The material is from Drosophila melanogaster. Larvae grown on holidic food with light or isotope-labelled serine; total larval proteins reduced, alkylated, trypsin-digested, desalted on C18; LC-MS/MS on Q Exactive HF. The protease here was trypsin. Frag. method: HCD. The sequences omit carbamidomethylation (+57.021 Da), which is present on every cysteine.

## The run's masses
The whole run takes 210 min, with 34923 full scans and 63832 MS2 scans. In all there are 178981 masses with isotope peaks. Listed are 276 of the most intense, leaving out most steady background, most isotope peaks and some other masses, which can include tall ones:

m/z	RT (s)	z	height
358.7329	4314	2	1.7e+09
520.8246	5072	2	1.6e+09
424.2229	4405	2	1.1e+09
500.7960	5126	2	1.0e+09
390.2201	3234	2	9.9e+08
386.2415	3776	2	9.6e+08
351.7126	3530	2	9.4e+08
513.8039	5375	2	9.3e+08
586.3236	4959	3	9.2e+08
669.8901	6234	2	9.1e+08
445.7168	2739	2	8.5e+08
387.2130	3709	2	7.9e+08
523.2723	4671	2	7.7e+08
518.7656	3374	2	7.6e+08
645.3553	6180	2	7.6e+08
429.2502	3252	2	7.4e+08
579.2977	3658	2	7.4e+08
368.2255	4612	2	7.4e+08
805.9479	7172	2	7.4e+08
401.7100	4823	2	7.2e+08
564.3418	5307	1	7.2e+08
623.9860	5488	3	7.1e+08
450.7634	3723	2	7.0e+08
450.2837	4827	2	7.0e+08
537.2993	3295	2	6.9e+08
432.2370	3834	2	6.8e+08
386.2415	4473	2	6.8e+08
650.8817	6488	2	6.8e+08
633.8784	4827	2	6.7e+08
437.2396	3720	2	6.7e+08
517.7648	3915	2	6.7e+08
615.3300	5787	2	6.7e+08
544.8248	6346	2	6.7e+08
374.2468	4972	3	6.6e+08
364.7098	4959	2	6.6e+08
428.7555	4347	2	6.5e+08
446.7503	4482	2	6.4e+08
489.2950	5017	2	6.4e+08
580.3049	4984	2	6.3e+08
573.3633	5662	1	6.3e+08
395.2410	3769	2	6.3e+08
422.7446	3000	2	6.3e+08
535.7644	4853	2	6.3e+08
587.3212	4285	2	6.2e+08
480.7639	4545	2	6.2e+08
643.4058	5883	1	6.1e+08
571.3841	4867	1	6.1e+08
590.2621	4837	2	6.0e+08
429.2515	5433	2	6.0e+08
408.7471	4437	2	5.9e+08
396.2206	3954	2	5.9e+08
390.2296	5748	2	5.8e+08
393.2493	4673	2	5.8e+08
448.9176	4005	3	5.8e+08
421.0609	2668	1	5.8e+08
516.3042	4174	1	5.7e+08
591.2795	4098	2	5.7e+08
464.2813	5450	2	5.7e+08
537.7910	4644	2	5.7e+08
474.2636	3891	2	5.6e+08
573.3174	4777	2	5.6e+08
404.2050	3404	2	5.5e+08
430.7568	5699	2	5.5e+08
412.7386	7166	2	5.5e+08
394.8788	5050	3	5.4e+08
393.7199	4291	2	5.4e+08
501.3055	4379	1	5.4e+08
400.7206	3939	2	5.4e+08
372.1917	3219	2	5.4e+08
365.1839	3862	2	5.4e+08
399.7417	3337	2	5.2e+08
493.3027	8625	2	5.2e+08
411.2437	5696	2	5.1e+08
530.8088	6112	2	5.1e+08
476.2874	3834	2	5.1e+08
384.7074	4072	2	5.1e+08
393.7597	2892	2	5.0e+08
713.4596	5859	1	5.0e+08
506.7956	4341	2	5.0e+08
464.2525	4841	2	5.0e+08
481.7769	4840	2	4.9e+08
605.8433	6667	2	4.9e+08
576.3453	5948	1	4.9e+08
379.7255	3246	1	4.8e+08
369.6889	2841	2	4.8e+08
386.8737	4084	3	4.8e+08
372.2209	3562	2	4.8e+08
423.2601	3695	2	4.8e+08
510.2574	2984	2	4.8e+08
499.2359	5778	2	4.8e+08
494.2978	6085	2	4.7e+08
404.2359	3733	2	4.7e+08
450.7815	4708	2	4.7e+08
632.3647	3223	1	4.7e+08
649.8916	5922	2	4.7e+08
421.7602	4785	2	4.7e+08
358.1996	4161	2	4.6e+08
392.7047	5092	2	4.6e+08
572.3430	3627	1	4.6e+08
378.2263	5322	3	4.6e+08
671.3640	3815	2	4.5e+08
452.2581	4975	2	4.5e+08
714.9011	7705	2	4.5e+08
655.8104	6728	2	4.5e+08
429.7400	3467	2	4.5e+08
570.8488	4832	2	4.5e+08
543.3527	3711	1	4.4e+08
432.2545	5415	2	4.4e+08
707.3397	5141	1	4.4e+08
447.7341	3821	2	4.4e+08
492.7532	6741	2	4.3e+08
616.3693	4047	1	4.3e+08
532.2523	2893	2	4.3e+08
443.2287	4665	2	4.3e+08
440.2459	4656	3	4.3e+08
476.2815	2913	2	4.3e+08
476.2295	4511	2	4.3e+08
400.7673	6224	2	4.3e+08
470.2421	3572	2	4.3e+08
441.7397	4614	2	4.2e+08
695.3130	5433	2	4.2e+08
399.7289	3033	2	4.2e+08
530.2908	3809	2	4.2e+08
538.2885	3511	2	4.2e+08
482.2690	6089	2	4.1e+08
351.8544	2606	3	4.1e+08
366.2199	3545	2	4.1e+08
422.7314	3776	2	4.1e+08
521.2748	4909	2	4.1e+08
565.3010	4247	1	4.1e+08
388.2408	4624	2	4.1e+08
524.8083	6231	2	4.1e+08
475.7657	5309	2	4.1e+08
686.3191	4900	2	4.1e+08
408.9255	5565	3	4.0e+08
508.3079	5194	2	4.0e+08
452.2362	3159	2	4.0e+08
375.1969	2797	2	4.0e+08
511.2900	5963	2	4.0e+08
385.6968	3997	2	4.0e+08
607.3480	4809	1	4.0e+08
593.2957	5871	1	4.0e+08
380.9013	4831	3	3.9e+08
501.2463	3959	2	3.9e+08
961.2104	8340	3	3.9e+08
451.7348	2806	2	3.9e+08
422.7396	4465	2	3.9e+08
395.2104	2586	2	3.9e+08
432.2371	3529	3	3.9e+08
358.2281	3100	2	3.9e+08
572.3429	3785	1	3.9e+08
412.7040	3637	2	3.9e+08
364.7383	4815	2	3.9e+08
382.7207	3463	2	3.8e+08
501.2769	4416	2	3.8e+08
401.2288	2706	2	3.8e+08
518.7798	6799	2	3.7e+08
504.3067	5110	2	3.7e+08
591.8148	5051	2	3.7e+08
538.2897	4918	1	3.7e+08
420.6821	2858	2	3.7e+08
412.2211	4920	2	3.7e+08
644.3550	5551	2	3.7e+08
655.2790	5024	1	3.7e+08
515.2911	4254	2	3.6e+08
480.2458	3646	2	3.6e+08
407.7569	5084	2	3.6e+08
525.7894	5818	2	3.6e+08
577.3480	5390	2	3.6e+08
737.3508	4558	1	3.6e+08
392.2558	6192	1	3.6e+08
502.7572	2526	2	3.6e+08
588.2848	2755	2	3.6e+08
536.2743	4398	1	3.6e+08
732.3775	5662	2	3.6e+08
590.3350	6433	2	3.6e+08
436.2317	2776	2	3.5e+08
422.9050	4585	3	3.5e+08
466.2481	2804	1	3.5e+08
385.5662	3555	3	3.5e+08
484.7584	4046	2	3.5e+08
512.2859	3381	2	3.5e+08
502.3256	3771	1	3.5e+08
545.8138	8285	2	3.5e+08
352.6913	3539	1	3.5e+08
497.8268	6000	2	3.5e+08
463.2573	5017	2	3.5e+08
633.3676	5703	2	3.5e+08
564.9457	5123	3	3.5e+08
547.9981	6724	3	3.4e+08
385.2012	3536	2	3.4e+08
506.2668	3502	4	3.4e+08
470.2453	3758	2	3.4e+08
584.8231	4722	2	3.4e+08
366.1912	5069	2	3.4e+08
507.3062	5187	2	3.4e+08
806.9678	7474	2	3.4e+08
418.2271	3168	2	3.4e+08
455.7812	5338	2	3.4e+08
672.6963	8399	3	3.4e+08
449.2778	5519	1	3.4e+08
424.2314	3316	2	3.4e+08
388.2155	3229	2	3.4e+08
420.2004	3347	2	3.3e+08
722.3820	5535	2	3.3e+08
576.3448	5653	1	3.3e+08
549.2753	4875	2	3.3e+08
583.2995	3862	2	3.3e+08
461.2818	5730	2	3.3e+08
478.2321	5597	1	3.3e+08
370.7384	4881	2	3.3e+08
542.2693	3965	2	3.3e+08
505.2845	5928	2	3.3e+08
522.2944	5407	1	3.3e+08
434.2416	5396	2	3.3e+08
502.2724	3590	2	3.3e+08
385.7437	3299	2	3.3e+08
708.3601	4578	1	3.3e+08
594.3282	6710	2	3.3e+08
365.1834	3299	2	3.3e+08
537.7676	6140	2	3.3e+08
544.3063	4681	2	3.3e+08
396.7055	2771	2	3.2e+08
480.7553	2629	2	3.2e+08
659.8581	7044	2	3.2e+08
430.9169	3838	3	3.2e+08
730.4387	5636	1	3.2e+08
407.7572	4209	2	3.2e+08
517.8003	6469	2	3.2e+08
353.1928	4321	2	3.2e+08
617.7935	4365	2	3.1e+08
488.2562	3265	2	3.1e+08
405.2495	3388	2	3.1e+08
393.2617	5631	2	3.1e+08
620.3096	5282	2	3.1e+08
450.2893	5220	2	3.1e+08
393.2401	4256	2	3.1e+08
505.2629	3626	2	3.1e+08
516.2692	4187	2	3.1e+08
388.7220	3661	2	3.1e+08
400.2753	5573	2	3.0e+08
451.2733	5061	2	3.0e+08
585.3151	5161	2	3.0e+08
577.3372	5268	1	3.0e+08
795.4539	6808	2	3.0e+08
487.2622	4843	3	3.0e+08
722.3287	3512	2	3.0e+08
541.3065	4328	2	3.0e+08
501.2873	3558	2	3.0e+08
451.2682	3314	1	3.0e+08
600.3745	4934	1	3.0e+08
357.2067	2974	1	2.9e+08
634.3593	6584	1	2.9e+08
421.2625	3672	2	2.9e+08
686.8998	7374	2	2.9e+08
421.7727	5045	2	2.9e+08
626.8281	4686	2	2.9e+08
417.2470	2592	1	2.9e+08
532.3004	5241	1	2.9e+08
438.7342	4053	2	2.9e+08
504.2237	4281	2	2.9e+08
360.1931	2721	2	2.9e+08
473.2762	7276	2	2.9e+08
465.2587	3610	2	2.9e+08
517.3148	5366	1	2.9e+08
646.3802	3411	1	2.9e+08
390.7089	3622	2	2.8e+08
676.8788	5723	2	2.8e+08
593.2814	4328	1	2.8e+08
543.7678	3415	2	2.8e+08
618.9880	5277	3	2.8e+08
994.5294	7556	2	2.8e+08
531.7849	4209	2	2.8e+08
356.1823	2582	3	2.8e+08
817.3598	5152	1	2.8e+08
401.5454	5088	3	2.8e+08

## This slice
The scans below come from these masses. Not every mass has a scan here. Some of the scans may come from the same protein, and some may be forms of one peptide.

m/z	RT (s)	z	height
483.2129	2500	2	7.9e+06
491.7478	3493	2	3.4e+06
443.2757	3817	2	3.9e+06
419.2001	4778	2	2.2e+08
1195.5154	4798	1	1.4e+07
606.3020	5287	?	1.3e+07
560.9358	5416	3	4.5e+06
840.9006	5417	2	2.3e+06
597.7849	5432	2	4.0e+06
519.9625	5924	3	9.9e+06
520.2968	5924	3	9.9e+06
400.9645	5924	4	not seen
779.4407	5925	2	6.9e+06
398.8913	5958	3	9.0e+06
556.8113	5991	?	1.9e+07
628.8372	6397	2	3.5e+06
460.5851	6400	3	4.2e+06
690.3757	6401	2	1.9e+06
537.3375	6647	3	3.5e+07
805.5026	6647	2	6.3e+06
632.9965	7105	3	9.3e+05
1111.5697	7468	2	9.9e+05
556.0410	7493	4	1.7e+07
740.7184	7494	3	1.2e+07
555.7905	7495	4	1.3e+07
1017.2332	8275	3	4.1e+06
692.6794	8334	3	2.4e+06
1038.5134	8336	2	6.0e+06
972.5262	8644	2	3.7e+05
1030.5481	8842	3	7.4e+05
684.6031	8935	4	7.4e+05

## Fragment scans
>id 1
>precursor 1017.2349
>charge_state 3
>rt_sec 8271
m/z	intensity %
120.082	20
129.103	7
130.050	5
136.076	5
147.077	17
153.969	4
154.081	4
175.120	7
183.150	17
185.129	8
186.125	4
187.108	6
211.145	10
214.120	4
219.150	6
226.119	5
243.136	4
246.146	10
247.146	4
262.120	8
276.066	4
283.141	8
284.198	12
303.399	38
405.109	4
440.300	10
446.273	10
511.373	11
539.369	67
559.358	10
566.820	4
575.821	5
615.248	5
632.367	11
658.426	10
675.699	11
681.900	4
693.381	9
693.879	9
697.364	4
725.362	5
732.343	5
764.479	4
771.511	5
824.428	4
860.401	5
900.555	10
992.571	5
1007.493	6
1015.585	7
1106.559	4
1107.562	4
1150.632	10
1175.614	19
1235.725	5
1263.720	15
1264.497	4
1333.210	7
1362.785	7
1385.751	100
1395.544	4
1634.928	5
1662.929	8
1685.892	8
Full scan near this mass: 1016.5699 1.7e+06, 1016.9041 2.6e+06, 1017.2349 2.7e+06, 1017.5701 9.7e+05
Proposed sequence: RLAVVPQGGNTGLVGGSVPICDEIVLSLAR as its M+2 isotope 0.99
From: D-2-hydroxyglutarate dehydrogenase, mitochondrial (CG3835, A0A0F6QCQ6)
Annotation: 1385.751 -> y12 | 539.369 -> b5 | 1175.614 -> y10 | 183.150 -> internal PI-CO | 1263.720 -> b13 | 284.198 -> internal LAV | 632.367 -> b13^2+ | 511.373 -> a5 | 658.426 -> y6 | 446.273 -> y4 | 1150.632 -> b12 | 559.358 -> y5 | 440.300 -> b4 | 211.145 -> internal PI | 900.555 -> y8 | 693.879 -> y12^2+ iso1 | 693.381 -> y12^2+ | 1662.929 -> b18 | 283.141 -> internal PQG | 185.129 -> internal LA | 1685.892 -> y16 | 1362.785 -> b14 | 1015.585 -> y9 | 175.120 -> y1 | 187.108 -> internal SV | 1235.725 -> a13 | 615.248 -> internal PICDE | 226.119 -> internal PQ | 771.511 -> y7 | 992.571 -> b10 | 575.821 -> b12^2+ | 276.066 -> internal CD | 764.479 -> b7 | 405.109 -> internal CDE | 214.120 -> internal VGG | 681.900 -> b14^2+ | 566.820 -> b12-H2O^2+ | 243.136 -> internal EI

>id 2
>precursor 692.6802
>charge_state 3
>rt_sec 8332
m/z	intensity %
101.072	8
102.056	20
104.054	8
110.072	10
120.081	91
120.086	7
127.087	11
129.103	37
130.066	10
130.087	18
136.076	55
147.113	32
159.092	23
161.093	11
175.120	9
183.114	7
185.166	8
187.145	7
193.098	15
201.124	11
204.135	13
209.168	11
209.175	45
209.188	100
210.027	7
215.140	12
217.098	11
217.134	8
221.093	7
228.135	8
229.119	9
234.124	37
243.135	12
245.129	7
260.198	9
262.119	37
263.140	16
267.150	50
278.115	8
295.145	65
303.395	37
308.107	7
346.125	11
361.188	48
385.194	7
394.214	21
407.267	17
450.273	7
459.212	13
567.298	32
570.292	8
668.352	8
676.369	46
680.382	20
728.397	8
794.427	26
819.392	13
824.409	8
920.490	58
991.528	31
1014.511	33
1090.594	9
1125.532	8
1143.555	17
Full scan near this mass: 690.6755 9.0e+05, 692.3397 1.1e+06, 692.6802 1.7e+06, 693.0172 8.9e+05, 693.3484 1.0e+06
Proposed sequence: NFVLTEDLEGYNICFLK as its M+1 isotope 0.99
From: D-2-hydroxyglutarate dehydrogenase, mitochondrial (CG3835, A0A0F6QCQ6)
Annotation: 120.081 -> Imm-F | 136.076 -> Imm-Y | 361.188 -> b3 | 234.124 -> a2 | 262.119 -> b2 | 129.103 -> y1-H2O | 1014.511 -> y8 | 147.113 -> y1 | 567.298 -> y4 | 794.427 -> y6 | 680.382 -> y5 | 102.056 -> Imm-E | 130.087 -> y1-NH3 | 407.267 -> y3 | 1143.555 -> y9 | 819.392 -> b7 | 204.135 -> y3^2+ | 459.212 -> internal LTED | 346.125 -> internal TED | 260.198 -> y2

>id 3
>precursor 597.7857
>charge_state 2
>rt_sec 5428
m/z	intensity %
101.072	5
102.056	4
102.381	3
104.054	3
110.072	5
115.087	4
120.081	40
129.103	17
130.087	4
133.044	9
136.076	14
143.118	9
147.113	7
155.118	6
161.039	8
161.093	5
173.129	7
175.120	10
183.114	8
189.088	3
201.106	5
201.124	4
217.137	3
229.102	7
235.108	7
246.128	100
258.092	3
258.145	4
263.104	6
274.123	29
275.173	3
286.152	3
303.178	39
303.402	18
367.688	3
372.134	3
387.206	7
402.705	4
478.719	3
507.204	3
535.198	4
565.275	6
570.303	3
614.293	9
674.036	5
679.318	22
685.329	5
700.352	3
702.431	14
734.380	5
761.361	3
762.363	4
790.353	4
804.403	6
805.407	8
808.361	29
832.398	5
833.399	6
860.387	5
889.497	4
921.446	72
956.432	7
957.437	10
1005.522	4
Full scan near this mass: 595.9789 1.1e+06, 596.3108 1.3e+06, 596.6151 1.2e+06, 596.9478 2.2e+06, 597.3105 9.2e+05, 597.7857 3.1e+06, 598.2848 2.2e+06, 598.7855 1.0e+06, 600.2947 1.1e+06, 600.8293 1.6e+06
Proposed sequence: CILENFDQR 0.99
From: D-2-hydroxyglutarate dehydrogenase, mitochondrial (CG3835, A0A0F6QCQ6)
Annotation: 246.128 -> a2 | 921.446 -> y7 | 120.081 -> Imm-F | 303.178 -> y2 | 274.123 -> b2 | 808.361 -> y6 | 679.318 -> y5 | 175.120 -> y1 | 133.044 -> a1 | 235.108 -> internal FD-CO | 387.206 -> b3 | 565.275 -> y4 | 263.104 -> internal FD | 101.072 -> Imm-Q | 102.056 -> Imm-E | 790.353 -> y6-H2O | 286.152 -> y2-NH3

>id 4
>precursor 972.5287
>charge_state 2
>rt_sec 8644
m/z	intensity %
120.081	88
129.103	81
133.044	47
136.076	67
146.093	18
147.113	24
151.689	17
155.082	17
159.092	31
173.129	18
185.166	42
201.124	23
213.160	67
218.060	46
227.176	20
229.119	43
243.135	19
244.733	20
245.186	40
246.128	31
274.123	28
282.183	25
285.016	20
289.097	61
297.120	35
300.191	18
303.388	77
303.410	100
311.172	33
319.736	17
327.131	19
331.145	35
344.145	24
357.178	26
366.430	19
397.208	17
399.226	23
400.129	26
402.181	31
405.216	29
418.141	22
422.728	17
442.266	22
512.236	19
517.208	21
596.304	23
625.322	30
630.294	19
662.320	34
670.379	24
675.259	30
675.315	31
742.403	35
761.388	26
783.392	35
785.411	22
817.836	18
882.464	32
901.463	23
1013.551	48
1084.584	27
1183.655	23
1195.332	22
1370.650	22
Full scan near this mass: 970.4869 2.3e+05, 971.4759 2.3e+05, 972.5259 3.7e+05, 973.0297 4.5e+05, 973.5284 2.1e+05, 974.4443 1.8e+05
Proposed sequence: VLSVDEVTGIAVVEAGCIL 0.99
From: D-2-hydroxyglutarate dehydrogenase, mitochondrial (CG3835, A0A0F6QCQ6)
Annotation: 213.160 -> b2 | 289.097 -> internal AGC | 1013.551 -> b10 | 133.044 -> Imm-C(cam) | 185.166 -> a2 | 245.186 -> y2 | 742.403 -> b7 | 331.145 -> internal GCI | 662.320 -> y6 | 882.464 -> b9-H2O | 402.181 -> internal AGCI | 625.322 -> b6-H2O | 405.216 -> y3 | 1084.584 -> b11 | 357.178 -> internal VEAG | 761.388 -> y7 | 282.183 -> b3-H2O | 344.145 -> internal VDE | 1183.655 -> b12 | 399.226 -> internal AVVE | 418.141 -> internal EAGC | 227.176 -> y2-H2O | 300.191 -> b3

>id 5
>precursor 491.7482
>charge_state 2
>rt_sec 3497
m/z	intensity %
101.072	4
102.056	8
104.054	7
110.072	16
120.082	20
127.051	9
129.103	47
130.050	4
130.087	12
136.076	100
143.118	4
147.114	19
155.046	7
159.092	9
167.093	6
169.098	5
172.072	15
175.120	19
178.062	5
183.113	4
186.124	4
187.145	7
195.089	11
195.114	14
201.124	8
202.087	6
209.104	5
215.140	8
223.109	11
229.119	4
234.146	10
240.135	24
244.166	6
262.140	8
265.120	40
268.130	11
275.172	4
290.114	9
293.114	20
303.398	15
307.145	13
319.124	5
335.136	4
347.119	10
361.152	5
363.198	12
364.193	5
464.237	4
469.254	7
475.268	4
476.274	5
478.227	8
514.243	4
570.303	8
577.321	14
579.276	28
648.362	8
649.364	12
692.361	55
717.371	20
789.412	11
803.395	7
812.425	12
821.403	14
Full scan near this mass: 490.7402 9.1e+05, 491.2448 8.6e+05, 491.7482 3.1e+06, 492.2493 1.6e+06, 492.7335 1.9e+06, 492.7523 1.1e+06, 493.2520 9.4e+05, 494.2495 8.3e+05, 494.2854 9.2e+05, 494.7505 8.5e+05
Proposed sequence: GNYATLTDK 0.99
From: D-2-hydroxyglutarate dehydrogenase, mitochondrial (CG3835, A0A0F6QCQ6)
Annotation: 136.076 -> Imm-Y | 129.103 -> y1-H2O | 147.114 -> y1 | 172.072 -> b2 | 577.321 -> y5 | 307.145 -> a3 | 130.087 -> y1-NH3 | 262.140 -> y2 | 648.362 -> y6 | 155.046 -> b2-NH3 | 476.274 -> y4 | 335.136 -> b3

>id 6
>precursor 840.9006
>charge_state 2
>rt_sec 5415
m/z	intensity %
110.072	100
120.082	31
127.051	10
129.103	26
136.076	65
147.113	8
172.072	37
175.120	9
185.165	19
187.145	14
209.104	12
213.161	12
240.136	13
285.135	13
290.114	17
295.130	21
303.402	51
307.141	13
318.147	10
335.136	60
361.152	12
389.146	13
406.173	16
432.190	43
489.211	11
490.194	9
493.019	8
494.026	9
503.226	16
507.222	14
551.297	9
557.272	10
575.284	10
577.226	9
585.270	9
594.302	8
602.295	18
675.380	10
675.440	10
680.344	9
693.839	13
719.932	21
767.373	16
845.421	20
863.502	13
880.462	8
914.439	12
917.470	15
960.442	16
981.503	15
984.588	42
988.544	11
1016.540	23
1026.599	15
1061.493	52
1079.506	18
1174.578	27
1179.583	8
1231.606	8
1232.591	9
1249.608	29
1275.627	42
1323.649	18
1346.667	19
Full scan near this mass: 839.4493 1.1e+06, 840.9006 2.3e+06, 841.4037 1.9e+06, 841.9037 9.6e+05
Relative to scan 5, this peptide measures about 698.30 Da heavier. The peaks in common include scan 5's b2 and b3. Shifted by that mass: that scan's y1 to 845.421 (y7 here), y2 to 960.442 (y8 here), y4 to 1174.578 (y10 here), y5 to 1275.627 (y11 here), y6 to 1346.667 (y12 here).
Proposed sequence: GNYATLTDKDVAHFE 0.99
From: D-2-hydroxyglutarate dehydrogenase, mitochondrial (CG3835, A0A0F6QCQ6)
Annotation: 110.072 -> Imm-H | 136.076 -> Imm-Y | 335.136 -> b3 | 1061.493 -> y9 | 432.190 -> y3 | 1275.627 -> y11 | 172.072 -> b2 | 120.082 -> Imm-F | 1249.608 -> b12 | 1174.578 -> y10 | 295.130 -> y2 | 845.421 -> y7 | 1346.667 -> y12 | 1079.506 -> b10 | 602.295 -> y5 | 406.173 -> b4 | 503.226 -> y4 | 767.373 -> b14^2+ | 960.442 -> y8 | 507.222 -> b5 | 693.839 -> b13^2+ | 285.135 -> internal HF | 307.141 -> a3 | 389.146 -> b4-NH3 | 209.104 -> internal AH | 489.211 -> b5-H2O | 490.194 -> b5-NH3 | 1232.591 -> b12-NH3 | 1231.606 -> b12-H2O

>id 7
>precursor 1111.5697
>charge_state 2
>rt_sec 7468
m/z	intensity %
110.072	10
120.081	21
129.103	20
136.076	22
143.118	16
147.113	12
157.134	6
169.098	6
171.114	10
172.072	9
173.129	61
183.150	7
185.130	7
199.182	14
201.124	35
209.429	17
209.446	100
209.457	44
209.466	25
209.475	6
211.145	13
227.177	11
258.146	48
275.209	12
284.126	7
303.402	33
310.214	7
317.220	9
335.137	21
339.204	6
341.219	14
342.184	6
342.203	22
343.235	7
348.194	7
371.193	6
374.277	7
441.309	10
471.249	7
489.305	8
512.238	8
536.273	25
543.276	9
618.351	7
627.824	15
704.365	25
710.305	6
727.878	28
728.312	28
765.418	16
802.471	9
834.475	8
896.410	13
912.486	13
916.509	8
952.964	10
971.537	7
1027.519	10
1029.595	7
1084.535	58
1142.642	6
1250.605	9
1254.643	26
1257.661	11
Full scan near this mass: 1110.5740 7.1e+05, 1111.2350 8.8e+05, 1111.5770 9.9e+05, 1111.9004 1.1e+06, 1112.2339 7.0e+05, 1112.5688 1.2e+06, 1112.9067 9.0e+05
Proposed sequence: GNYATLTDKDVAHFEQ[+0.9840]LLGK as its M+1 isotope 0.20 / GN[+0.9840]YATLTDKDVAHFEQLLGK as its M+1 isotope 0.15 / other 0.65
From: D-2-hydroxyglutarate dehydrogenase, mitochondrial (CG3835, A0A0F6QCQ6), if the peptide is right
Annotation (best match): 136.076 -> Imm-Y | 120.081 -> Imm-F | 335.137 -> b3 | 129.103 -> y1-H2O | 896.410 -> b16^2+ | 147.113 -> y1 | 1257.661 -> y11 | 952.964 -> b17^2+ | 110.072 -> Imm-H | 317.220 -> y3 | 172.072 -> b2 | 1142.642 -> y10

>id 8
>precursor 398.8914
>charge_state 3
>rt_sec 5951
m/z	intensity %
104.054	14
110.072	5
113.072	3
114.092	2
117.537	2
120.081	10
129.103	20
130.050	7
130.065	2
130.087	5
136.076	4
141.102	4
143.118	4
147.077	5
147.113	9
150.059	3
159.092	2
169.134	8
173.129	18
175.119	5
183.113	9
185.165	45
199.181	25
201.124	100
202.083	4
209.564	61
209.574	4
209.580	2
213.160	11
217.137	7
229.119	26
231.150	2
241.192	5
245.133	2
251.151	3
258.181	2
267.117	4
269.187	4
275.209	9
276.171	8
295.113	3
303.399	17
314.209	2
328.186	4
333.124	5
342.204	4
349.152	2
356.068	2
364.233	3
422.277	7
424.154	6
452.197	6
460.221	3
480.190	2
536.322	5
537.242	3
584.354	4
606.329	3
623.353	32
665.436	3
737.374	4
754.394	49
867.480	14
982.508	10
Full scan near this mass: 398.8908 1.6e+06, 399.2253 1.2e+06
Proposed sequence: VLDLMSNFKK 0.99
From: D-2-hydroxyglutarate dehydrogenase, mitochondrial (CG3835, A0A0F6QCQ6)
Annotation: 754.394 -> y6 | 185.165 -> a2 | 623.353 -> y5 | 129.103 -> y1-H2O | 867.480 -> y7 | 104.054 -> Imm-M | 213.160 -> b2 | 120.081 -> Imm-F | 982.508 -> y8 | 147.113 -> y1 | 275.209 -> y2 | 422.277 -> y3 | 130.087 -> y1-NH3 | 536.322 -> y4 | 333.124 -> internal MSN | 737.374 -> y6-NH3 | 328.186 -> b3 | 342.204 -> internal LDL | 606.329 -> y5-NH3 | 349.152 -> internal SNF | 258.181 -> y2-NH3 | 480.190 -> internal MSNF

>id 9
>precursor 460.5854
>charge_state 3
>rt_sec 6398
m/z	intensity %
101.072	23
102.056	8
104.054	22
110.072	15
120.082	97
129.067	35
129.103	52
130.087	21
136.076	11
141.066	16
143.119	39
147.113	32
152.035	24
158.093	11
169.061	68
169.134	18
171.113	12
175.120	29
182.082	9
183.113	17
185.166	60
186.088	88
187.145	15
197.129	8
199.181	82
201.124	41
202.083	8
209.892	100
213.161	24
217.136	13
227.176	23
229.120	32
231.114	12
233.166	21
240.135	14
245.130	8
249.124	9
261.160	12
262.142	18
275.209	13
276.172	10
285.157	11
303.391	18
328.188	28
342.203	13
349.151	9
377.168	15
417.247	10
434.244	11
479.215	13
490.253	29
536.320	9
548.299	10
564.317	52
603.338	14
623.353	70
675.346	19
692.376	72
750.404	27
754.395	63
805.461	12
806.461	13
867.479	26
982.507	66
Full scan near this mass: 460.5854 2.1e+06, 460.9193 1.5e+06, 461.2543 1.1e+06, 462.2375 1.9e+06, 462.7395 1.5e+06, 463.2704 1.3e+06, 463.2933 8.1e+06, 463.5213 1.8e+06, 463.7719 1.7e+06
Relative to scan 8, this peptide measures about 185.08 Da heavier. Recurring here: that scan's y1, y2, y4, y5, y6, y7 and y8.
Proposed sequence: GQVLDLMSNFKK 0.99
From: D-2-hydroxyglutarate dehydrogenase, mitochondrial (CG3835, A0A0F6QCQ6)
Annotation: 120.082 -> Imm-F | 186.088 -> b2 | 623.353 -> y5 | 169.061 -> b2-NH3 | 982.507 -> y8 | 754.395 -> y6 | 129.103 -> y1-H2O | 147.113 -> y1 | 328.188 -> internal VLD | 867.479 -> y7 | 101.072 -> Imm-Q | 104.054 -> Imm-M | 130.087 -> y1-NH3 | 342.203 -> internal LDL | 275.209 -> y2 | 285.157 -> b3 | 158.093 -> a2 | 434.244 -> y7^2+ | 548.299 -> y9^2+ | 349.151 -> internal SNF | 536.320 -> y4

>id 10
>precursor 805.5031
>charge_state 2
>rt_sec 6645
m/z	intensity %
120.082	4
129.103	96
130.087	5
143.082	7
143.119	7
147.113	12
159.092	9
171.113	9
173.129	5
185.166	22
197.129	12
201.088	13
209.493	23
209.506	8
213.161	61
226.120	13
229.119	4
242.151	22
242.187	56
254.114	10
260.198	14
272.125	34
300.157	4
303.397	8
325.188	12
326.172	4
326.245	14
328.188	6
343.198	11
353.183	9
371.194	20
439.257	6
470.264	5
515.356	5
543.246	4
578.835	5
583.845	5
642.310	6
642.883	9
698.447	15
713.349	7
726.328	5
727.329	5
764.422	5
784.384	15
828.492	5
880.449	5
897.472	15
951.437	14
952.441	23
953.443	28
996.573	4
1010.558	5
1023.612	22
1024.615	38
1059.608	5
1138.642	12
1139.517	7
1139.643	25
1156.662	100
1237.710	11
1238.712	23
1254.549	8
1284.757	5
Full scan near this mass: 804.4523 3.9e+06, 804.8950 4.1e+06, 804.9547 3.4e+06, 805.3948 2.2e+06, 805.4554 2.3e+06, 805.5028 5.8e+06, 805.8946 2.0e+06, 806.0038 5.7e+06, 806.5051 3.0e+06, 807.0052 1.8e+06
Proposed sequence: LVLKPGSTAEVAAILK 0.99
From: D-2-hydroxyglutarate dehydrogenase, mitochondrial (CG3835, A0A0F6QCQ6)
Annotation: 1156.662 -> y12 | 129.103 -> y1-H2O | 213.161 -> b2 | 242.187 -> y2-H2O | 1139.643 -> y12-NH3 | 242.151 -> internal VAA | 185.166 -> a2 | 371.194 -> internal AEVA | 326.245 -> b3 | 260.198 -> y2 | 147.113 -> y1 | 1138.642 -> y12-H2O | 1237.710 -> b13 | 642.883 -> y13^2+ | 1284.757 -> y13 | 130.087 -> y1-NH3 | 515.356 -> y5 | 1059.608 -> y11 | 583.845 -> b12^2+ | 578.835 -> y12^2+ | 300.157 -> internal AEV | 996.573 -> b10 | 543.246 -> internal PGSTAE

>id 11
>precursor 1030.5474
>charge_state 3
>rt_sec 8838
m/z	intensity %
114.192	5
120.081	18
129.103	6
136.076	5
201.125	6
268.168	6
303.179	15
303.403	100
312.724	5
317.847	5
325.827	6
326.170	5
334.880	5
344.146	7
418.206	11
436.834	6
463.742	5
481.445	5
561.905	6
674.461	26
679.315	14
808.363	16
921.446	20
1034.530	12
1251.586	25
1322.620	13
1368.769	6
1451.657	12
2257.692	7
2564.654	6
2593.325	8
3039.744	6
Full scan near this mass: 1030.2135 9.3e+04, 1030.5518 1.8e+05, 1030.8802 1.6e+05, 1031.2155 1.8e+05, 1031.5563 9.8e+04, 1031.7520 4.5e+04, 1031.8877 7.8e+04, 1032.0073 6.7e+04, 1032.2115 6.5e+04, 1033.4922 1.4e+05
Proposed sequence: LNKVLSVDEVTGIAVVEAGCILENFDQR as its M+1 isotope 0.90
From: D-2-hydroxyglutarate dehydrogenase, mitochondrial (CG3835, A0A0F6QCQ6)
Annotation: 1251.586 -> y10 | 921.446 -> y7 | 120.081 -> Imm-F | 808.363 -> y6 | 303.179 -> y2 | 679.315 -> y5 | 1322.620 -> y11 | 1451.657 -> y12 | 1034.530 -> y8 | 418.206 -> y3 | 344.146 -> internal VDE | 1368.769 -> b13 | 201.125 -> internal LS

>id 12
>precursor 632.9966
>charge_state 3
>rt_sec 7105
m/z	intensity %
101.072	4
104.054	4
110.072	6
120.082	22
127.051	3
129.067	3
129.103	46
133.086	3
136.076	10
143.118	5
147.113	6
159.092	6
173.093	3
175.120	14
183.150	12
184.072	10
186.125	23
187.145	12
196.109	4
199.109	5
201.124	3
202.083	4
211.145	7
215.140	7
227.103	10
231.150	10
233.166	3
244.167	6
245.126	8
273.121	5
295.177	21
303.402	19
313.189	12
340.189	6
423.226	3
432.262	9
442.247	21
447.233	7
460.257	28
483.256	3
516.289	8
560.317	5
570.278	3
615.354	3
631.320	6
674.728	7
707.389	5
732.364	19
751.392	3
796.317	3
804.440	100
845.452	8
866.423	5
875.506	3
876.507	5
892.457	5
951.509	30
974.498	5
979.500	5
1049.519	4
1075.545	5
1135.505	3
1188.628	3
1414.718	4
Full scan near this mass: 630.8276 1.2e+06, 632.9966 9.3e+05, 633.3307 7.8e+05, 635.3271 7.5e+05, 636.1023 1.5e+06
Proposed sequence: GSGAPIPELTEITDNVQR 0.99
From: D-2-hydroxyglutarate dehydrogenase, mitochondrial (CG3835, A0A0F6QCQ6)
Annotation: 732.364 -> y6 | 175.120 -> y1 | 184.072 -> b3-H2O | 245.126 -> a4 | 845.452 -> y7 | 516.289 -> y4 | 631.320 -> y5 | 340.189 -> internal IPE | 1075.545 -> y9 | 273.121 -> b4 | 974.498 -> y8 | 101.072 -> Imm-Q | 202.083 -> b3 | 1414.718 -> y12 | 1188.628 -> y10 | 570.278 -> internal PELTE | 483.256 -> b6 | 127.051 -> b2-H2O | 423.226 -> y7^2+

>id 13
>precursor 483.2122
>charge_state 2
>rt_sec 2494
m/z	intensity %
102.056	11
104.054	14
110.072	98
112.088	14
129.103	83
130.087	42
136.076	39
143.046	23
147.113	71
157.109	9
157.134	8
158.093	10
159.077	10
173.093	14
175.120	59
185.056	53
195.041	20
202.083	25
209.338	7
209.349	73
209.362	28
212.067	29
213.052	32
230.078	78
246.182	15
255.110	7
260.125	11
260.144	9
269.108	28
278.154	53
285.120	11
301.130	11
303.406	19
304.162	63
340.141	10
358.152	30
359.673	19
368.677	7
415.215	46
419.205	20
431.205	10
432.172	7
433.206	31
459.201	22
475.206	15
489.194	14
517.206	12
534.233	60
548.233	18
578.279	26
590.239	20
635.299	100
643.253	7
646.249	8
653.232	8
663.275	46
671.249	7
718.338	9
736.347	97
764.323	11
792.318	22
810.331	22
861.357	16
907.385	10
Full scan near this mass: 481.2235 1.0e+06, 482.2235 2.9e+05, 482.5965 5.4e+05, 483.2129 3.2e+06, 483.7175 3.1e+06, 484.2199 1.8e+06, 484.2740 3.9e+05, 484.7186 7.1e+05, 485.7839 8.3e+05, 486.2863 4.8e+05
Proposed sequence: DNTGYHMK 0.99
From: D-2-hydroxyglutarate dehydrogenase, mitochondrial (CG3835, A0A0F6QCQ6)
Annotation: 635.299 -> y5 | 110.072 -> Imm-H | 736.347 -> y6 | 129.103 -> y1-H2O | 230.078 -> b2 | 147.113 -> y1 | 278.154 -> y2 | 415.215 -> y3 | 130.087 -> y1-NH3 | 136.076 -> Imm-Y | 213.052 -> b2-NH3 | 358.152 -> internal GYH | 212.067 -> b2-H2O | 269.108 -> internal HM | 578.279 -> y4 | 202.083 -> a2 | 459.201 -> internal TGYH | 359.673 -> y6-H2O^2+ | 104.054 -> Imm-M | 489.194 -> internal GYHM | 301.130 -> internal YH | 159.077 -> internal TG | 718.338 -> y6-H2O | 260.144 -> y2-H2O | 432.172 -> internal YHM | 368.677 -> y6^2+ | 671.249 -> b6-NH3

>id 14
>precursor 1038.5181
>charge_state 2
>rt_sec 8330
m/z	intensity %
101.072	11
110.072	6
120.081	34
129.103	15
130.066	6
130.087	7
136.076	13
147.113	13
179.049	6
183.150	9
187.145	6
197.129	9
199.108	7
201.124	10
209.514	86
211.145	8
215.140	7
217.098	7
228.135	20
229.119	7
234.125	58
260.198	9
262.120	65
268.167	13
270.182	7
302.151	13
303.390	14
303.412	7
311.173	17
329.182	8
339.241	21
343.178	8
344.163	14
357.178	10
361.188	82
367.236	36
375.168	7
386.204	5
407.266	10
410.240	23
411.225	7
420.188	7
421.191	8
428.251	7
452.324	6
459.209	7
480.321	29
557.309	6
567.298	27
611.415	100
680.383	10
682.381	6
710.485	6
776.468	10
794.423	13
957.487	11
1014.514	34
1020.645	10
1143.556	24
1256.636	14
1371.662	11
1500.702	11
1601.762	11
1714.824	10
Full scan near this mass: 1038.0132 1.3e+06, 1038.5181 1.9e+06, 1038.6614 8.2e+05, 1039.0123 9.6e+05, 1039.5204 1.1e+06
Proposed sequence: NFVLTEDLEGYNICFLK as its M+1 isotope 0.99
From: D-2-hydroxyglutarate dehydrogenase, mitochondrial (CG3835, A0A0F6QCQ6)
Annotation: 361.188 -> b3 | 262.120 -> b2 | 234.125 -> a2 | 1014.514 -> y8 | 120.081 -> Imm-F | 567.298 -> y4 | 1143.556 -> y9 | 228.135 -> internal NI | 129.103 -> y1-H2O | 344.163 -> b3-NH3 | 1256.636 -> y10 | 794.423 -> y6 | 136.076 -> Imm-Y | 147.113 -> y1 | 1500.702 -> y12 | 957.487 -> y7 | 1371.662 -> y11 | 1601.762 -> y13 | 407.266 -> y3 | 680.383 -> y5 | 201.124 -> internal DL-CO | 1714.824 -> y14 | 260.198 -> y2 | 197.129 -> internal LT-H2O | 343.178 -> b3-H2O | 421.191 -> internal ICF | 215.140 -> internal LT | 130.087 -> y1-NH3 | 459.209 -> internal LTED | 229.119 -> internal DL | 187.145 -> internal LT-CO | 557.309 -> b5-H2O

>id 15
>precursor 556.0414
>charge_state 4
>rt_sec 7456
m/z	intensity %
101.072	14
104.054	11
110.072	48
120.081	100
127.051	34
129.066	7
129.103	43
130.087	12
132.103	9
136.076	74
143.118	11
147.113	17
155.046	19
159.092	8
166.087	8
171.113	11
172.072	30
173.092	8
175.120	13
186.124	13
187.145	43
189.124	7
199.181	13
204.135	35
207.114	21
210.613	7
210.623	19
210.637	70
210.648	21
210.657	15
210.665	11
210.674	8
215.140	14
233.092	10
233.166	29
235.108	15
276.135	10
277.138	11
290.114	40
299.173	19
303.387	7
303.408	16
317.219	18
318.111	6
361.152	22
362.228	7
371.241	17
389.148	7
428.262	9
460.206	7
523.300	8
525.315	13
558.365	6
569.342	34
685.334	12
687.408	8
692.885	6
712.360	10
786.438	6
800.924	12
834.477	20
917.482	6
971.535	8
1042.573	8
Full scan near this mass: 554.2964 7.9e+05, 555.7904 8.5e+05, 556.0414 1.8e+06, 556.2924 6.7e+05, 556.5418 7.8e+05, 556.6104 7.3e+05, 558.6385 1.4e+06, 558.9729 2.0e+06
Proposed sequence: GNYATLTDKDVAHFEQLLGK as its M+1 isotope 0.99
From: D-2-hydroxyglutarate dehydrogenase, mitochondrial (CG3835, A0A0F6QCQ6)
Annotation: 120.081 -> Imm-F | 136.076 -> Imm-Y | 110.072 -> Imm-H | 129.103 -> y1-H2O | 204.135 -> y2 | 172.072 -> b2 | 834.477 -> y7 | 155.046 -> b2-NH3 | 317.219 -> y3 | 147.113 -> y1 | 101.072 -> Imm-Q | 186.124 -> y2-H2O | 130.087 -> y1-NH3 | 800.924 -> y14^2+ | 1042.573 -> y9 | 687.408 -> y6 | 971.535 -> y8 | 460.206 -> internal TDKD | 389.148 -> b4-NH3 | 558.365 -> y5 | 318.111 -> b3-NH3 | 692.885 -> y12^2+

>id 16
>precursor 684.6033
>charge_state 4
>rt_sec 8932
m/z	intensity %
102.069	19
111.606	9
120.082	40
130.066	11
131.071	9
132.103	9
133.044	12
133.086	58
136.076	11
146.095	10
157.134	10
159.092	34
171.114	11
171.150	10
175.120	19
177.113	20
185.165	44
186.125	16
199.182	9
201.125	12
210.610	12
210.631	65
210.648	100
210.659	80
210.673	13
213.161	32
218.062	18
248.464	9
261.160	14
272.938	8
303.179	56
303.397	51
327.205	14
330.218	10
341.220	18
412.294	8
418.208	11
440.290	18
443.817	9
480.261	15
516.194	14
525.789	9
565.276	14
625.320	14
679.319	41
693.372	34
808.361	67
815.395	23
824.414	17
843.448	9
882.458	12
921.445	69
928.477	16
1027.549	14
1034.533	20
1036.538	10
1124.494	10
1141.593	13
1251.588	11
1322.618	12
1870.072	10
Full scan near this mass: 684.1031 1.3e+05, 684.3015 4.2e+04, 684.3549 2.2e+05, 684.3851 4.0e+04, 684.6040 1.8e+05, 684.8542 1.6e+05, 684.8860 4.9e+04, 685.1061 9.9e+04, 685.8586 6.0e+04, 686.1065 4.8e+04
Proposed sequence: VLSVDEVTGIAVVEAGCILENFDQR as its M+2 isotope 0.99
From: D-2-hydroxyglutarate dehydrogenase, mitochondrial (CG3835, A0A0F6QCQ6)
Annotation: 921.445 -> y7 | 808.361 -> y6 | 303.179 -> y2 | 185.165 -> a2 | 679.319 -> y5 | 120.082 -> Imm-F | 213.161 -> b2 | 1034.533 -> y8 | 175.120 -> y1 | 341.220 -> internal GIAV | 625.320 -> b6-H2O | 565.276 -> y4 | 882.458 -> b9-H2O | 1322.618 -> y11 | 133.044 -> Imm-C(cam) | 418.208 -> y3 | 1251.588 -> y10 | 843.448 -> b8

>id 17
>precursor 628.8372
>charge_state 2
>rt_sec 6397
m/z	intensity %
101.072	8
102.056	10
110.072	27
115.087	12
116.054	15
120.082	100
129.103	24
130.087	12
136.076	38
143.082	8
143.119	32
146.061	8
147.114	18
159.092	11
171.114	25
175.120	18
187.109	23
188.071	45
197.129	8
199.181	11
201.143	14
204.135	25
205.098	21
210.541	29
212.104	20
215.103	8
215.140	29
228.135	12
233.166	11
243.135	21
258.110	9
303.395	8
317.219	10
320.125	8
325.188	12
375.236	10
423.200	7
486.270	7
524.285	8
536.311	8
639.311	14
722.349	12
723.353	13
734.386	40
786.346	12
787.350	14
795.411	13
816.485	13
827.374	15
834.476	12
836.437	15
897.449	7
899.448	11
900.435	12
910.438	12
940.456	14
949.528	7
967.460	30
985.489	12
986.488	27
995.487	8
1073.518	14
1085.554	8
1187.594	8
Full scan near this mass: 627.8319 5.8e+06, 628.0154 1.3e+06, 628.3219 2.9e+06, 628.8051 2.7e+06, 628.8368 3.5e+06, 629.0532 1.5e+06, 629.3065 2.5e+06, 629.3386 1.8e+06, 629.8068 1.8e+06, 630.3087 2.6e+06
Proposed sequence: DVAHFEQLLGK 0.99
From: D-2-hydroxyglutarate dehydrogenase, mitochondrial (CG3835, A0A0F6QCQ6)
Annotation: 120.082 -> Imm-F | 110.072 -> Imm-H | 204.135 -> y2 | 129.103 -> y1-H2O | 187.109 -> a2 | 147.114 -> y1 | 827.374 -> b7 | 940.456 -> b8 | 834.476 -> y7 | 130.087 -> y1-NH3 | 317.219 -> y3 | 102.056 -> Imm-E | 215.103 -> b2 | 101.072 -> Imm-Q | 486.270 -> y8^2+ | 423.200 -> b4

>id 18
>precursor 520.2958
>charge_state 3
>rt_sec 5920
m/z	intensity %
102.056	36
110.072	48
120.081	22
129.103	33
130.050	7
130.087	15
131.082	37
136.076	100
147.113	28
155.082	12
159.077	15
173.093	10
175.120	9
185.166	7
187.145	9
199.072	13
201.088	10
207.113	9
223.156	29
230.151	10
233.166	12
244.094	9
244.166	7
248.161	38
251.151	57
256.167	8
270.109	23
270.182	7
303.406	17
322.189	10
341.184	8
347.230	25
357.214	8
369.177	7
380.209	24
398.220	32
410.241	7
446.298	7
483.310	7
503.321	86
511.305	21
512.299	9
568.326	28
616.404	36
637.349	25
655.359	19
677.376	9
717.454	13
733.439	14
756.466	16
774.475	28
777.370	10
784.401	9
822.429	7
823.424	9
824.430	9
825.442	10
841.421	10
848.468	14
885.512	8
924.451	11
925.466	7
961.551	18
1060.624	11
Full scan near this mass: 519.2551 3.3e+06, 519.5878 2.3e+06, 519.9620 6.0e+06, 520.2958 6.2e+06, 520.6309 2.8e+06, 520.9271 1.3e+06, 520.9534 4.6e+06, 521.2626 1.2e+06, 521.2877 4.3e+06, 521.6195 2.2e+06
Proposed sequence: HLFIGSEGTLGVVTK as its M+1 isotope 0.99
From: D-2-hydroxyglutarate dehydrogenase, mitochondrial (CG3835, A0A0F6QCQ6)
Annotation: 503.321 -> y5 | 251.151 -> b2 | 110.072 -> Imm-H | 248.161 -> y2 | 131.082 -> internal GT-CO | 616.404 -> y6 | 102.056 -> Imm-E | 129.103 -> y1-H2O | 398.220 -> b3 | 223.156 -> a2 | 147.113 -> y1 | 774.475 -> y8 | 568.326 -> b5 | 637.349 -> b6-H2O | 347.230 -> y3 | 380.209 -> b3-H2O | 120.081 -> Imm-F | 511.305 -> b4 | 655.359 -> b6 | 756.466 -> y8-H2O | 159.077 -> internal GT | 130.087 -> y1-NH3 | 717.454 -> y7 | 841.421 -> b8 | 230.151 -> y2-H2O | 784.401 -> b7 | 357.214 -> internal GVVT | 885.512 -> y9-H2O | 256.167 -> internal GVV | 483.310 -> a4 | 270.182 -> internal LGV | 446.298 -> y4

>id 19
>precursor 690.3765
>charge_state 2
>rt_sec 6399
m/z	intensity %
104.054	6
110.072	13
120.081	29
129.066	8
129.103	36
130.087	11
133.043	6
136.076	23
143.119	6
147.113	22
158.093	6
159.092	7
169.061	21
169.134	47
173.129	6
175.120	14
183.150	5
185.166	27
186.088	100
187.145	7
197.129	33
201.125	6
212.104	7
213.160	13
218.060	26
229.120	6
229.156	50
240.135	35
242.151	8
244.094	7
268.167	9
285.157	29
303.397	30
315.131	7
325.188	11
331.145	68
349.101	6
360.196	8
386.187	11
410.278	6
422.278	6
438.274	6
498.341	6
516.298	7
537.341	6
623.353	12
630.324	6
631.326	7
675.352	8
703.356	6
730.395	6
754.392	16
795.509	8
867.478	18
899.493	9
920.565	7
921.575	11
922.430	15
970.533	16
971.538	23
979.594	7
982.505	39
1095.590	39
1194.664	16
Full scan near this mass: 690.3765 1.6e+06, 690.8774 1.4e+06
Same neutral mass as scan 9, at another charge and at about the same time. Recurring here: scan 9's b2, b3, y1, y5, y6, y7 and y8.
Proposed sequence: GQVLDLMSNFKK 0.99
From: D-2-hydroxyglutarate dehydrogenase, mitochondrial (CG3835, A0A0F6QCQ6)
Annotation: 186.088 -> b2 | 982.505 -> y8 | 1095.590 -> y9 | 129.103 -> y1-H2O | 285.157 -> b3 | 120.081 -> Imm-F | 147.113 -> y1 | 169.061 -> b2-NH3 | 867.478 -> y7 | 1194.664 -> y10 | 754.392 -> y6 | 623.353 -> y5 | 130.087 -> y1-NH3 | 158.093 -> a2 | 422.278 -> y3 | 104.054 -> Imm-M

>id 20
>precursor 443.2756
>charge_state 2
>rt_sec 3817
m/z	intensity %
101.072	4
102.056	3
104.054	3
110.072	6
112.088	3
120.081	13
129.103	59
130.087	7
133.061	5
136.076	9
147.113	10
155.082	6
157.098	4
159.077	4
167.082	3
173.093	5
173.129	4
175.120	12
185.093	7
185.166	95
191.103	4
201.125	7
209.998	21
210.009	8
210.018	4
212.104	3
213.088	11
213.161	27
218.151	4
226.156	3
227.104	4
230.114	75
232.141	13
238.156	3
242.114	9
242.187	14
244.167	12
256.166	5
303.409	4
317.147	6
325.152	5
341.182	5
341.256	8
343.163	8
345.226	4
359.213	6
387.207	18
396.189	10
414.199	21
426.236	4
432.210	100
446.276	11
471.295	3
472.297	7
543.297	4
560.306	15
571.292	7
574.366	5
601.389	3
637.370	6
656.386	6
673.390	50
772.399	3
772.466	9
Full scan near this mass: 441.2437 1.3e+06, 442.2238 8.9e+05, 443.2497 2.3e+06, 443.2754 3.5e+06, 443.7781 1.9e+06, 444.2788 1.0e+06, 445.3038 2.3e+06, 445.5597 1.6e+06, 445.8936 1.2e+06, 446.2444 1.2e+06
Compared with scan 10, the neutral mass is about 724.46 Da lighter. Recurring here: that scan's b2. Moved by the same mass: scan 10's y12 to 432.210 (y5 here), y13 to 560.306 (y6 here).
Proposed sequence: LVLKPGSTA 0.99
From: D-2-hydroxyglutarate dehydrogenase, mitochondrial (CG3835, A0A0F6QCQ6)
Annotation: 432.210 -> y5 | 185.166 -> a2 | 673.390 -> y7 | 213.161 -> b2 | 414.199 -> y5-H2O | 560.306 -> y6 | 242.187 -> internal LK | 772.466 -> y8 | 242.114 -> internal PGS | 341.256 -> internal VLK | 343.163 -> internal PGST | 317.147 -> y4-H2O | 155.082 -> internal PG | 173.093 -> y2-H2O | 191.103 -> y2 | 226.156 -> internal KP

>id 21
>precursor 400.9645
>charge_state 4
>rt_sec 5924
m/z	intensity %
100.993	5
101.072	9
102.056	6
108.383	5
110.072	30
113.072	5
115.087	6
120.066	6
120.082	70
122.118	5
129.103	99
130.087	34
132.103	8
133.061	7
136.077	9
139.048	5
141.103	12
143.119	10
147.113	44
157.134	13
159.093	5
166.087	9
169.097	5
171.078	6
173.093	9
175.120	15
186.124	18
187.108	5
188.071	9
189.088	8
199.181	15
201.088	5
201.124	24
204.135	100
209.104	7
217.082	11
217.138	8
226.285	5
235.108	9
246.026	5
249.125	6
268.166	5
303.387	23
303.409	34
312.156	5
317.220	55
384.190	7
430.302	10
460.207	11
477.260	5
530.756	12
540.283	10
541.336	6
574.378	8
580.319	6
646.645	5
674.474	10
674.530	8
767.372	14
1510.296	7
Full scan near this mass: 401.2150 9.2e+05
Against scan 17, the neutral mass is about 344.17 Da heavier. Recurring here: that scan's y1, y2 and y3. Shifted by that mass: that scan's b4 to 767.372 (b7 here).
Proposed sequence: TDKDVAHFEQLLGK 0.99
From: D-2-hydroxyglutarate dehydrogenase, mitochondrial (CG3835, A0A0F6QCQ6)
Annotation: 204.135 -> y2 | 129.103 -> y1-H2O | 120.082 -> Imm-F | 317.220 -> y3 | 147.113 -> y1 | 130.087 -> y1-NH3 | 110.072 -> Imm-H | 186.124 -> y2-H2O | 767.372 -> b7 | 460.207 -> b4 | 217.082 -> b2 | 430.302 -> y4 | 101.072 -> Imm-Q | 173.093 -> b3^2+ | 189.088 -> a2 | 384.190 -> b7^2+ | 209.104 -> internal AH | 541.336 -> y5-NH3 | 102.056 -> Imm-E | 187.108 -> y2-NH3

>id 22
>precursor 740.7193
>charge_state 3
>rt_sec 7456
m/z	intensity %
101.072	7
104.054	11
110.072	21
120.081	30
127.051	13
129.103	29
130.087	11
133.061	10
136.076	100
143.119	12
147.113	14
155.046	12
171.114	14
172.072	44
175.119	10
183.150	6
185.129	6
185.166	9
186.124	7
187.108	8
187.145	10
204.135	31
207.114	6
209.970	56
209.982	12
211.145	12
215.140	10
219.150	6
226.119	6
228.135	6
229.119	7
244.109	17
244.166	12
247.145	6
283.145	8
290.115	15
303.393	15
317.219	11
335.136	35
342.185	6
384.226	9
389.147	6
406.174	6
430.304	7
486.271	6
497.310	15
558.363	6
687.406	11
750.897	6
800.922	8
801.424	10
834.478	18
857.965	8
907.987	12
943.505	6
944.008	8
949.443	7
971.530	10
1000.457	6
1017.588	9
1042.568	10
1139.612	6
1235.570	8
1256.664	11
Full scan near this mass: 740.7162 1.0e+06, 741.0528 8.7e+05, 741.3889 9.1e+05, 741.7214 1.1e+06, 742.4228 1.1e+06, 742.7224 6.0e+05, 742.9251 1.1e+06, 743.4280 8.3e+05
Relative to scan 6, this peptide measures about 539.35 Da heavier. Shared peaks include that scan's b2, b3 and b4. Moved by the same mass: that scan's y2 to 834.478 (y7 here), y3 to 971.530 (y8 here), y4 to 1042.568 (y9 here).
Proposed sequence: GNYATLTDKDVAHFEQLLGK 0.99
From: D-2-hydroxyglutarate dehydrogenase, mitochondrial (CG3835, A0A0F6QCQ6)
Annotation: 136.076 -> Imm-Y | 172.072 -> b2 | 335.136 -> b3 | 204.135 -> y2 | 120.081 -> Imm-F | 129.103 -> y1-H2O | 110.072 -> Imm-H | 834.478 -> y7 | 147.113 -> y1 | 171.114 -> internal VA | 155.046 -> b2-NH3 | 907.987 -> y16^2+ | 143.119 -> internal VA-CO | 1256.664 -> y11 | 687.406 -> y6 | 130.087 -> y1-NH3 | 317.219 -> y3 | 1042.568 -> y9 | 801.424 -> y14^2+ iso1 | 187.145 -> internal TL-CO | 971.530 -> y8 | 215.140 -> internal TL | 944.008 -> y17^2+ iso1 | 800.922 -> y14^2+ | 187.108 -> y2-NH3 | 186.124 -> y2-H2O | 430.304 -> y4 | 101.072 -> Imm-Q | 389.147 -> b4-NH3 | 558.363 -> y5 | 406.174 -> b4 | 943.505 -> y17^2+ | 486.271 -> y8^2+

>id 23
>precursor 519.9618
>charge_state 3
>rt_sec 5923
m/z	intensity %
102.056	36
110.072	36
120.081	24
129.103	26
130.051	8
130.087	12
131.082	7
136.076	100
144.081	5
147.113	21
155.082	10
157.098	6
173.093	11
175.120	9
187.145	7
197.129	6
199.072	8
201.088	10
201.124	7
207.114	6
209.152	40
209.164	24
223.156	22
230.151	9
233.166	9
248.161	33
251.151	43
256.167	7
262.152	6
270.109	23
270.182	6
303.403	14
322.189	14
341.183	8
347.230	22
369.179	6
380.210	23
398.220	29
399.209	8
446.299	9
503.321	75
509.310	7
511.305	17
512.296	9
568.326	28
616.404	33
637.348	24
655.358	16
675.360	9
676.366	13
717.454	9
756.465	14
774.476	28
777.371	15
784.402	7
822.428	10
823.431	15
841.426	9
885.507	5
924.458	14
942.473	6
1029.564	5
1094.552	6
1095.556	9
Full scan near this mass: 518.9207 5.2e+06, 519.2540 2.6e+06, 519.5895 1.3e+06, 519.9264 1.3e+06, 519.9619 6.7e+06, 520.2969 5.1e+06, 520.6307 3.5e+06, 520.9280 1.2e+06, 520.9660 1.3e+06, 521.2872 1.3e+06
Proposed sequence: HLFIGSEGTLGVVTK 0.99
From: D-2-hydroxyglutarate dehydrogenase, mitochondrial (CG3835, A0A0F6QCQ6)
Annotation: 503.321 -> y5 | 251.151 -> b2 | 102.056 -> Imm-E | 110.072 -> Imm-H | 616.404 -> y6 | 248.161 -> y2 | 398.220 -> b3 | 774.476 -> y8 | 568.326 -> b5 | 129.103 -> y1-H2O | 637.348 -> b6-H2O | 120.081 -> Imm-F | 380.210 -> b3-H2O | 347.230 -> y3 | 223.156 -> a2 | 147.113 -> y1 | 511.305 -> b4 | 655.358 -> b6 | 756.465 -> y8-H2O | 924.458 -> b9-H2O | 130.087 -> y1-NH3 | 717.454 -> y7 | 841.426 -> b8 | 446.299 -> y4 | 230.151 -> y2-H2O | 256.167 -> internal GVV | 201.124 -> internal VT | 784.402 -> b7 | 270.182 -> internal LGV | 942.473 -> b9 | 157.098 -> internal GV | 1029.564 -> y11-H2O | 885.507 -> y9-H2O

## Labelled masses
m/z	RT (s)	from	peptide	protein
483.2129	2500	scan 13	DNTGYHMK	D-2-hydroxyglutarate dehydrogenase, mitochondrial (A0A0F6QCQ6)
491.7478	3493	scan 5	GNYATLTDK	D-2-hydroxyglutarate dehydrogenase, mitochondrial (A0A0F6QCQ6)
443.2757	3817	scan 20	LVLKPGSTA	D-2-hydroxyglutarate dehydrogenase, mitochondrial (A0A0F6QCQ6)
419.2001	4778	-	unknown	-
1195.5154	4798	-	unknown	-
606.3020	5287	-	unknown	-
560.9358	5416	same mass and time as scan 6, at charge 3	GNYATLTDKDVAHFE	D-2-hydroxyglutarate dehydrogenase, mitochondrial (A0A0F6QCQ6)
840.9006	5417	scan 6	GNYATLTDKDVAHFE	D-2-hydroxyglutarate dehydrogenase, mitochondrial (A0A0F6QCQ6)
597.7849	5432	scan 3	CILENFDQR	D-2-hydroxyglutarate dehydrogenase, mitochondrial (A0A0F6QCQ6)
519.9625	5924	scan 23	HLFIGSEGTLGVVTK	D-2-hydroxyglutarate dehydrogenase, mitochondrial (A0A0F6QCQ6)
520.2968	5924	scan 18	HLFIGSEGTLGVVTK as its M+1 isotope	D-2-hydroxyglutarate dehydrogenase, mitochondrial (A0A0F6QCQ6)
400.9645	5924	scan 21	TDKDVAHFEQLLGK	D-2-hydroxyglutarate dehydrogenase, mitochondrial (A0A0F6QCQ6)
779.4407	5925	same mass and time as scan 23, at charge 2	HLFIGSEGTLGVVTK	D-2-hydroxyglutarate dehydrogenase, mitochondrial (A0A0F6QCQ6)
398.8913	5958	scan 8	VLDLMSNFKK	D-2-hydroxyglutarate dehydrogenase, mitochondrial (A0A0F6QCQ6)
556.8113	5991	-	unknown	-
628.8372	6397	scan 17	DVAHFEQLLGK	D-2-hydroxyglutarate dehydrogenase, mitochondrial (A0A0F6QCQ6)
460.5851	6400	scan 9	GQVLDLMSNFKK	D-2-hydroxyglutarate dehydrogenase, mitochondrial (A0A0F6QCQ6)
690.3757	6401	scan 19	GQVLDLMSNFKK	D-2-hydroxyglutarate dehydrogenase, mitochondrial (A0A0F6QCQ6)
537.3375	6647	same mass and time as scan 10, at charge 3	LVLKPGSTAEVAAILK	D-2-hydroxyglutarate dehydrogenase, mitochondrial (A0A0F6QCQ6)
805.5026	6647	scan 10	LVLKPGSTAEVAAILK	D-2-hydroxyglutarate dehydrogenase, mitochondrial (A0A0F6QCQ6)
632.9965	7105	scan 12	GSGAPIPELTEITDNVQR	D-2-hydroxyglutarate dehydrogenase, mitochondrial (A0A0F6QCQ6)
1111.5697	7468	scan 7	GNYATLTDKDVAHFEQ[+0.9840]LLGK as its M+1 isotope (only a guess)	D-2-hydroxyglutarate dehydrogenase, mitochondrial (A0A0F6QCQ6), if the peptide is right
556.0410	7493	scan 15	GNYATLTDKDVAHFEQLLGK as its M+1 isotope	D-2-hydroxyglutarate dehydrogenase, mitochondrial (A0A0F6QCQ6)
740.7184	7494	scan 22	GNYATLTDKDVAHFEQLLGK	D-2-hydroxyglutarate dehydrogenase, mitochondrial (A0A0F6QCQ6)
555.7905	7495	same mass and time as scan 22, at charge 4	GNYATLTDKDVAHFEQLLGK	D-2-hydroxyglutarate dehydrogenase, mitochondrial (A0A0F6QCQ6)
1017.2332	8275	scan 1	RLAVVPQGGNTGLVGGSVPICDEIVLSLAR as its M+2 isotope	D-2-hydroxyglutarate dehydrogenase, mitochondrial (A0A0F6QCQ6)
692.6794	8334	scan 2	NFVLTEDLEGYNICFLK as its M+1 isotope	D-2-hydroxyglutarate dehydrogenase, mitochondrial (A0A0F6QCQ6)
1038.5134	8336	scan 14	NFVLTEDLEGYNICFLK as its M+1 isotope	D-2-hydroxyglutarate dehydrogenase, mitochondrial (A0A0F6QCQ6)
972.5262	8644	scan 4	VLSVDEVTGIAVVEAGCIL	D-2-hydroxyglutarate dehydrogenase, mitochondrial (A0A0F6QCQ6)
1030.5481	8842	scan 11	LNKVLSVDEVTGIAVVEAGCILENFDQR as its M+1 isotope	D-2-hydroxyglutarate dehydrogenase, mitochondrial (A0A0F6QCQ6)
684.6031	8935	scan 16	VLSVDEVTGIAVVEAGCILENFDQR as its M+2 isotope	D-2-hydroxyglutarate dehydrogenase, mitochondrial (A0A0F6QCQ6)

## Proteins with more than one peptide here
- Scans 1, 2, 3, 4, 5, 6, 8, 9, 10, 11, 12, 13, 14, 15, 16, 17, 18, 19, 20, 21, 22 and 23: 18 peptides of D-2-hydroxyglutarate dehydrogenase, mitochondrial (CG3835, A0A0F6QCQ6). These scans cover residues 54-108, 116-131, 137-194 and 247-281 of its 533 residues. Scan 7 may belong here too.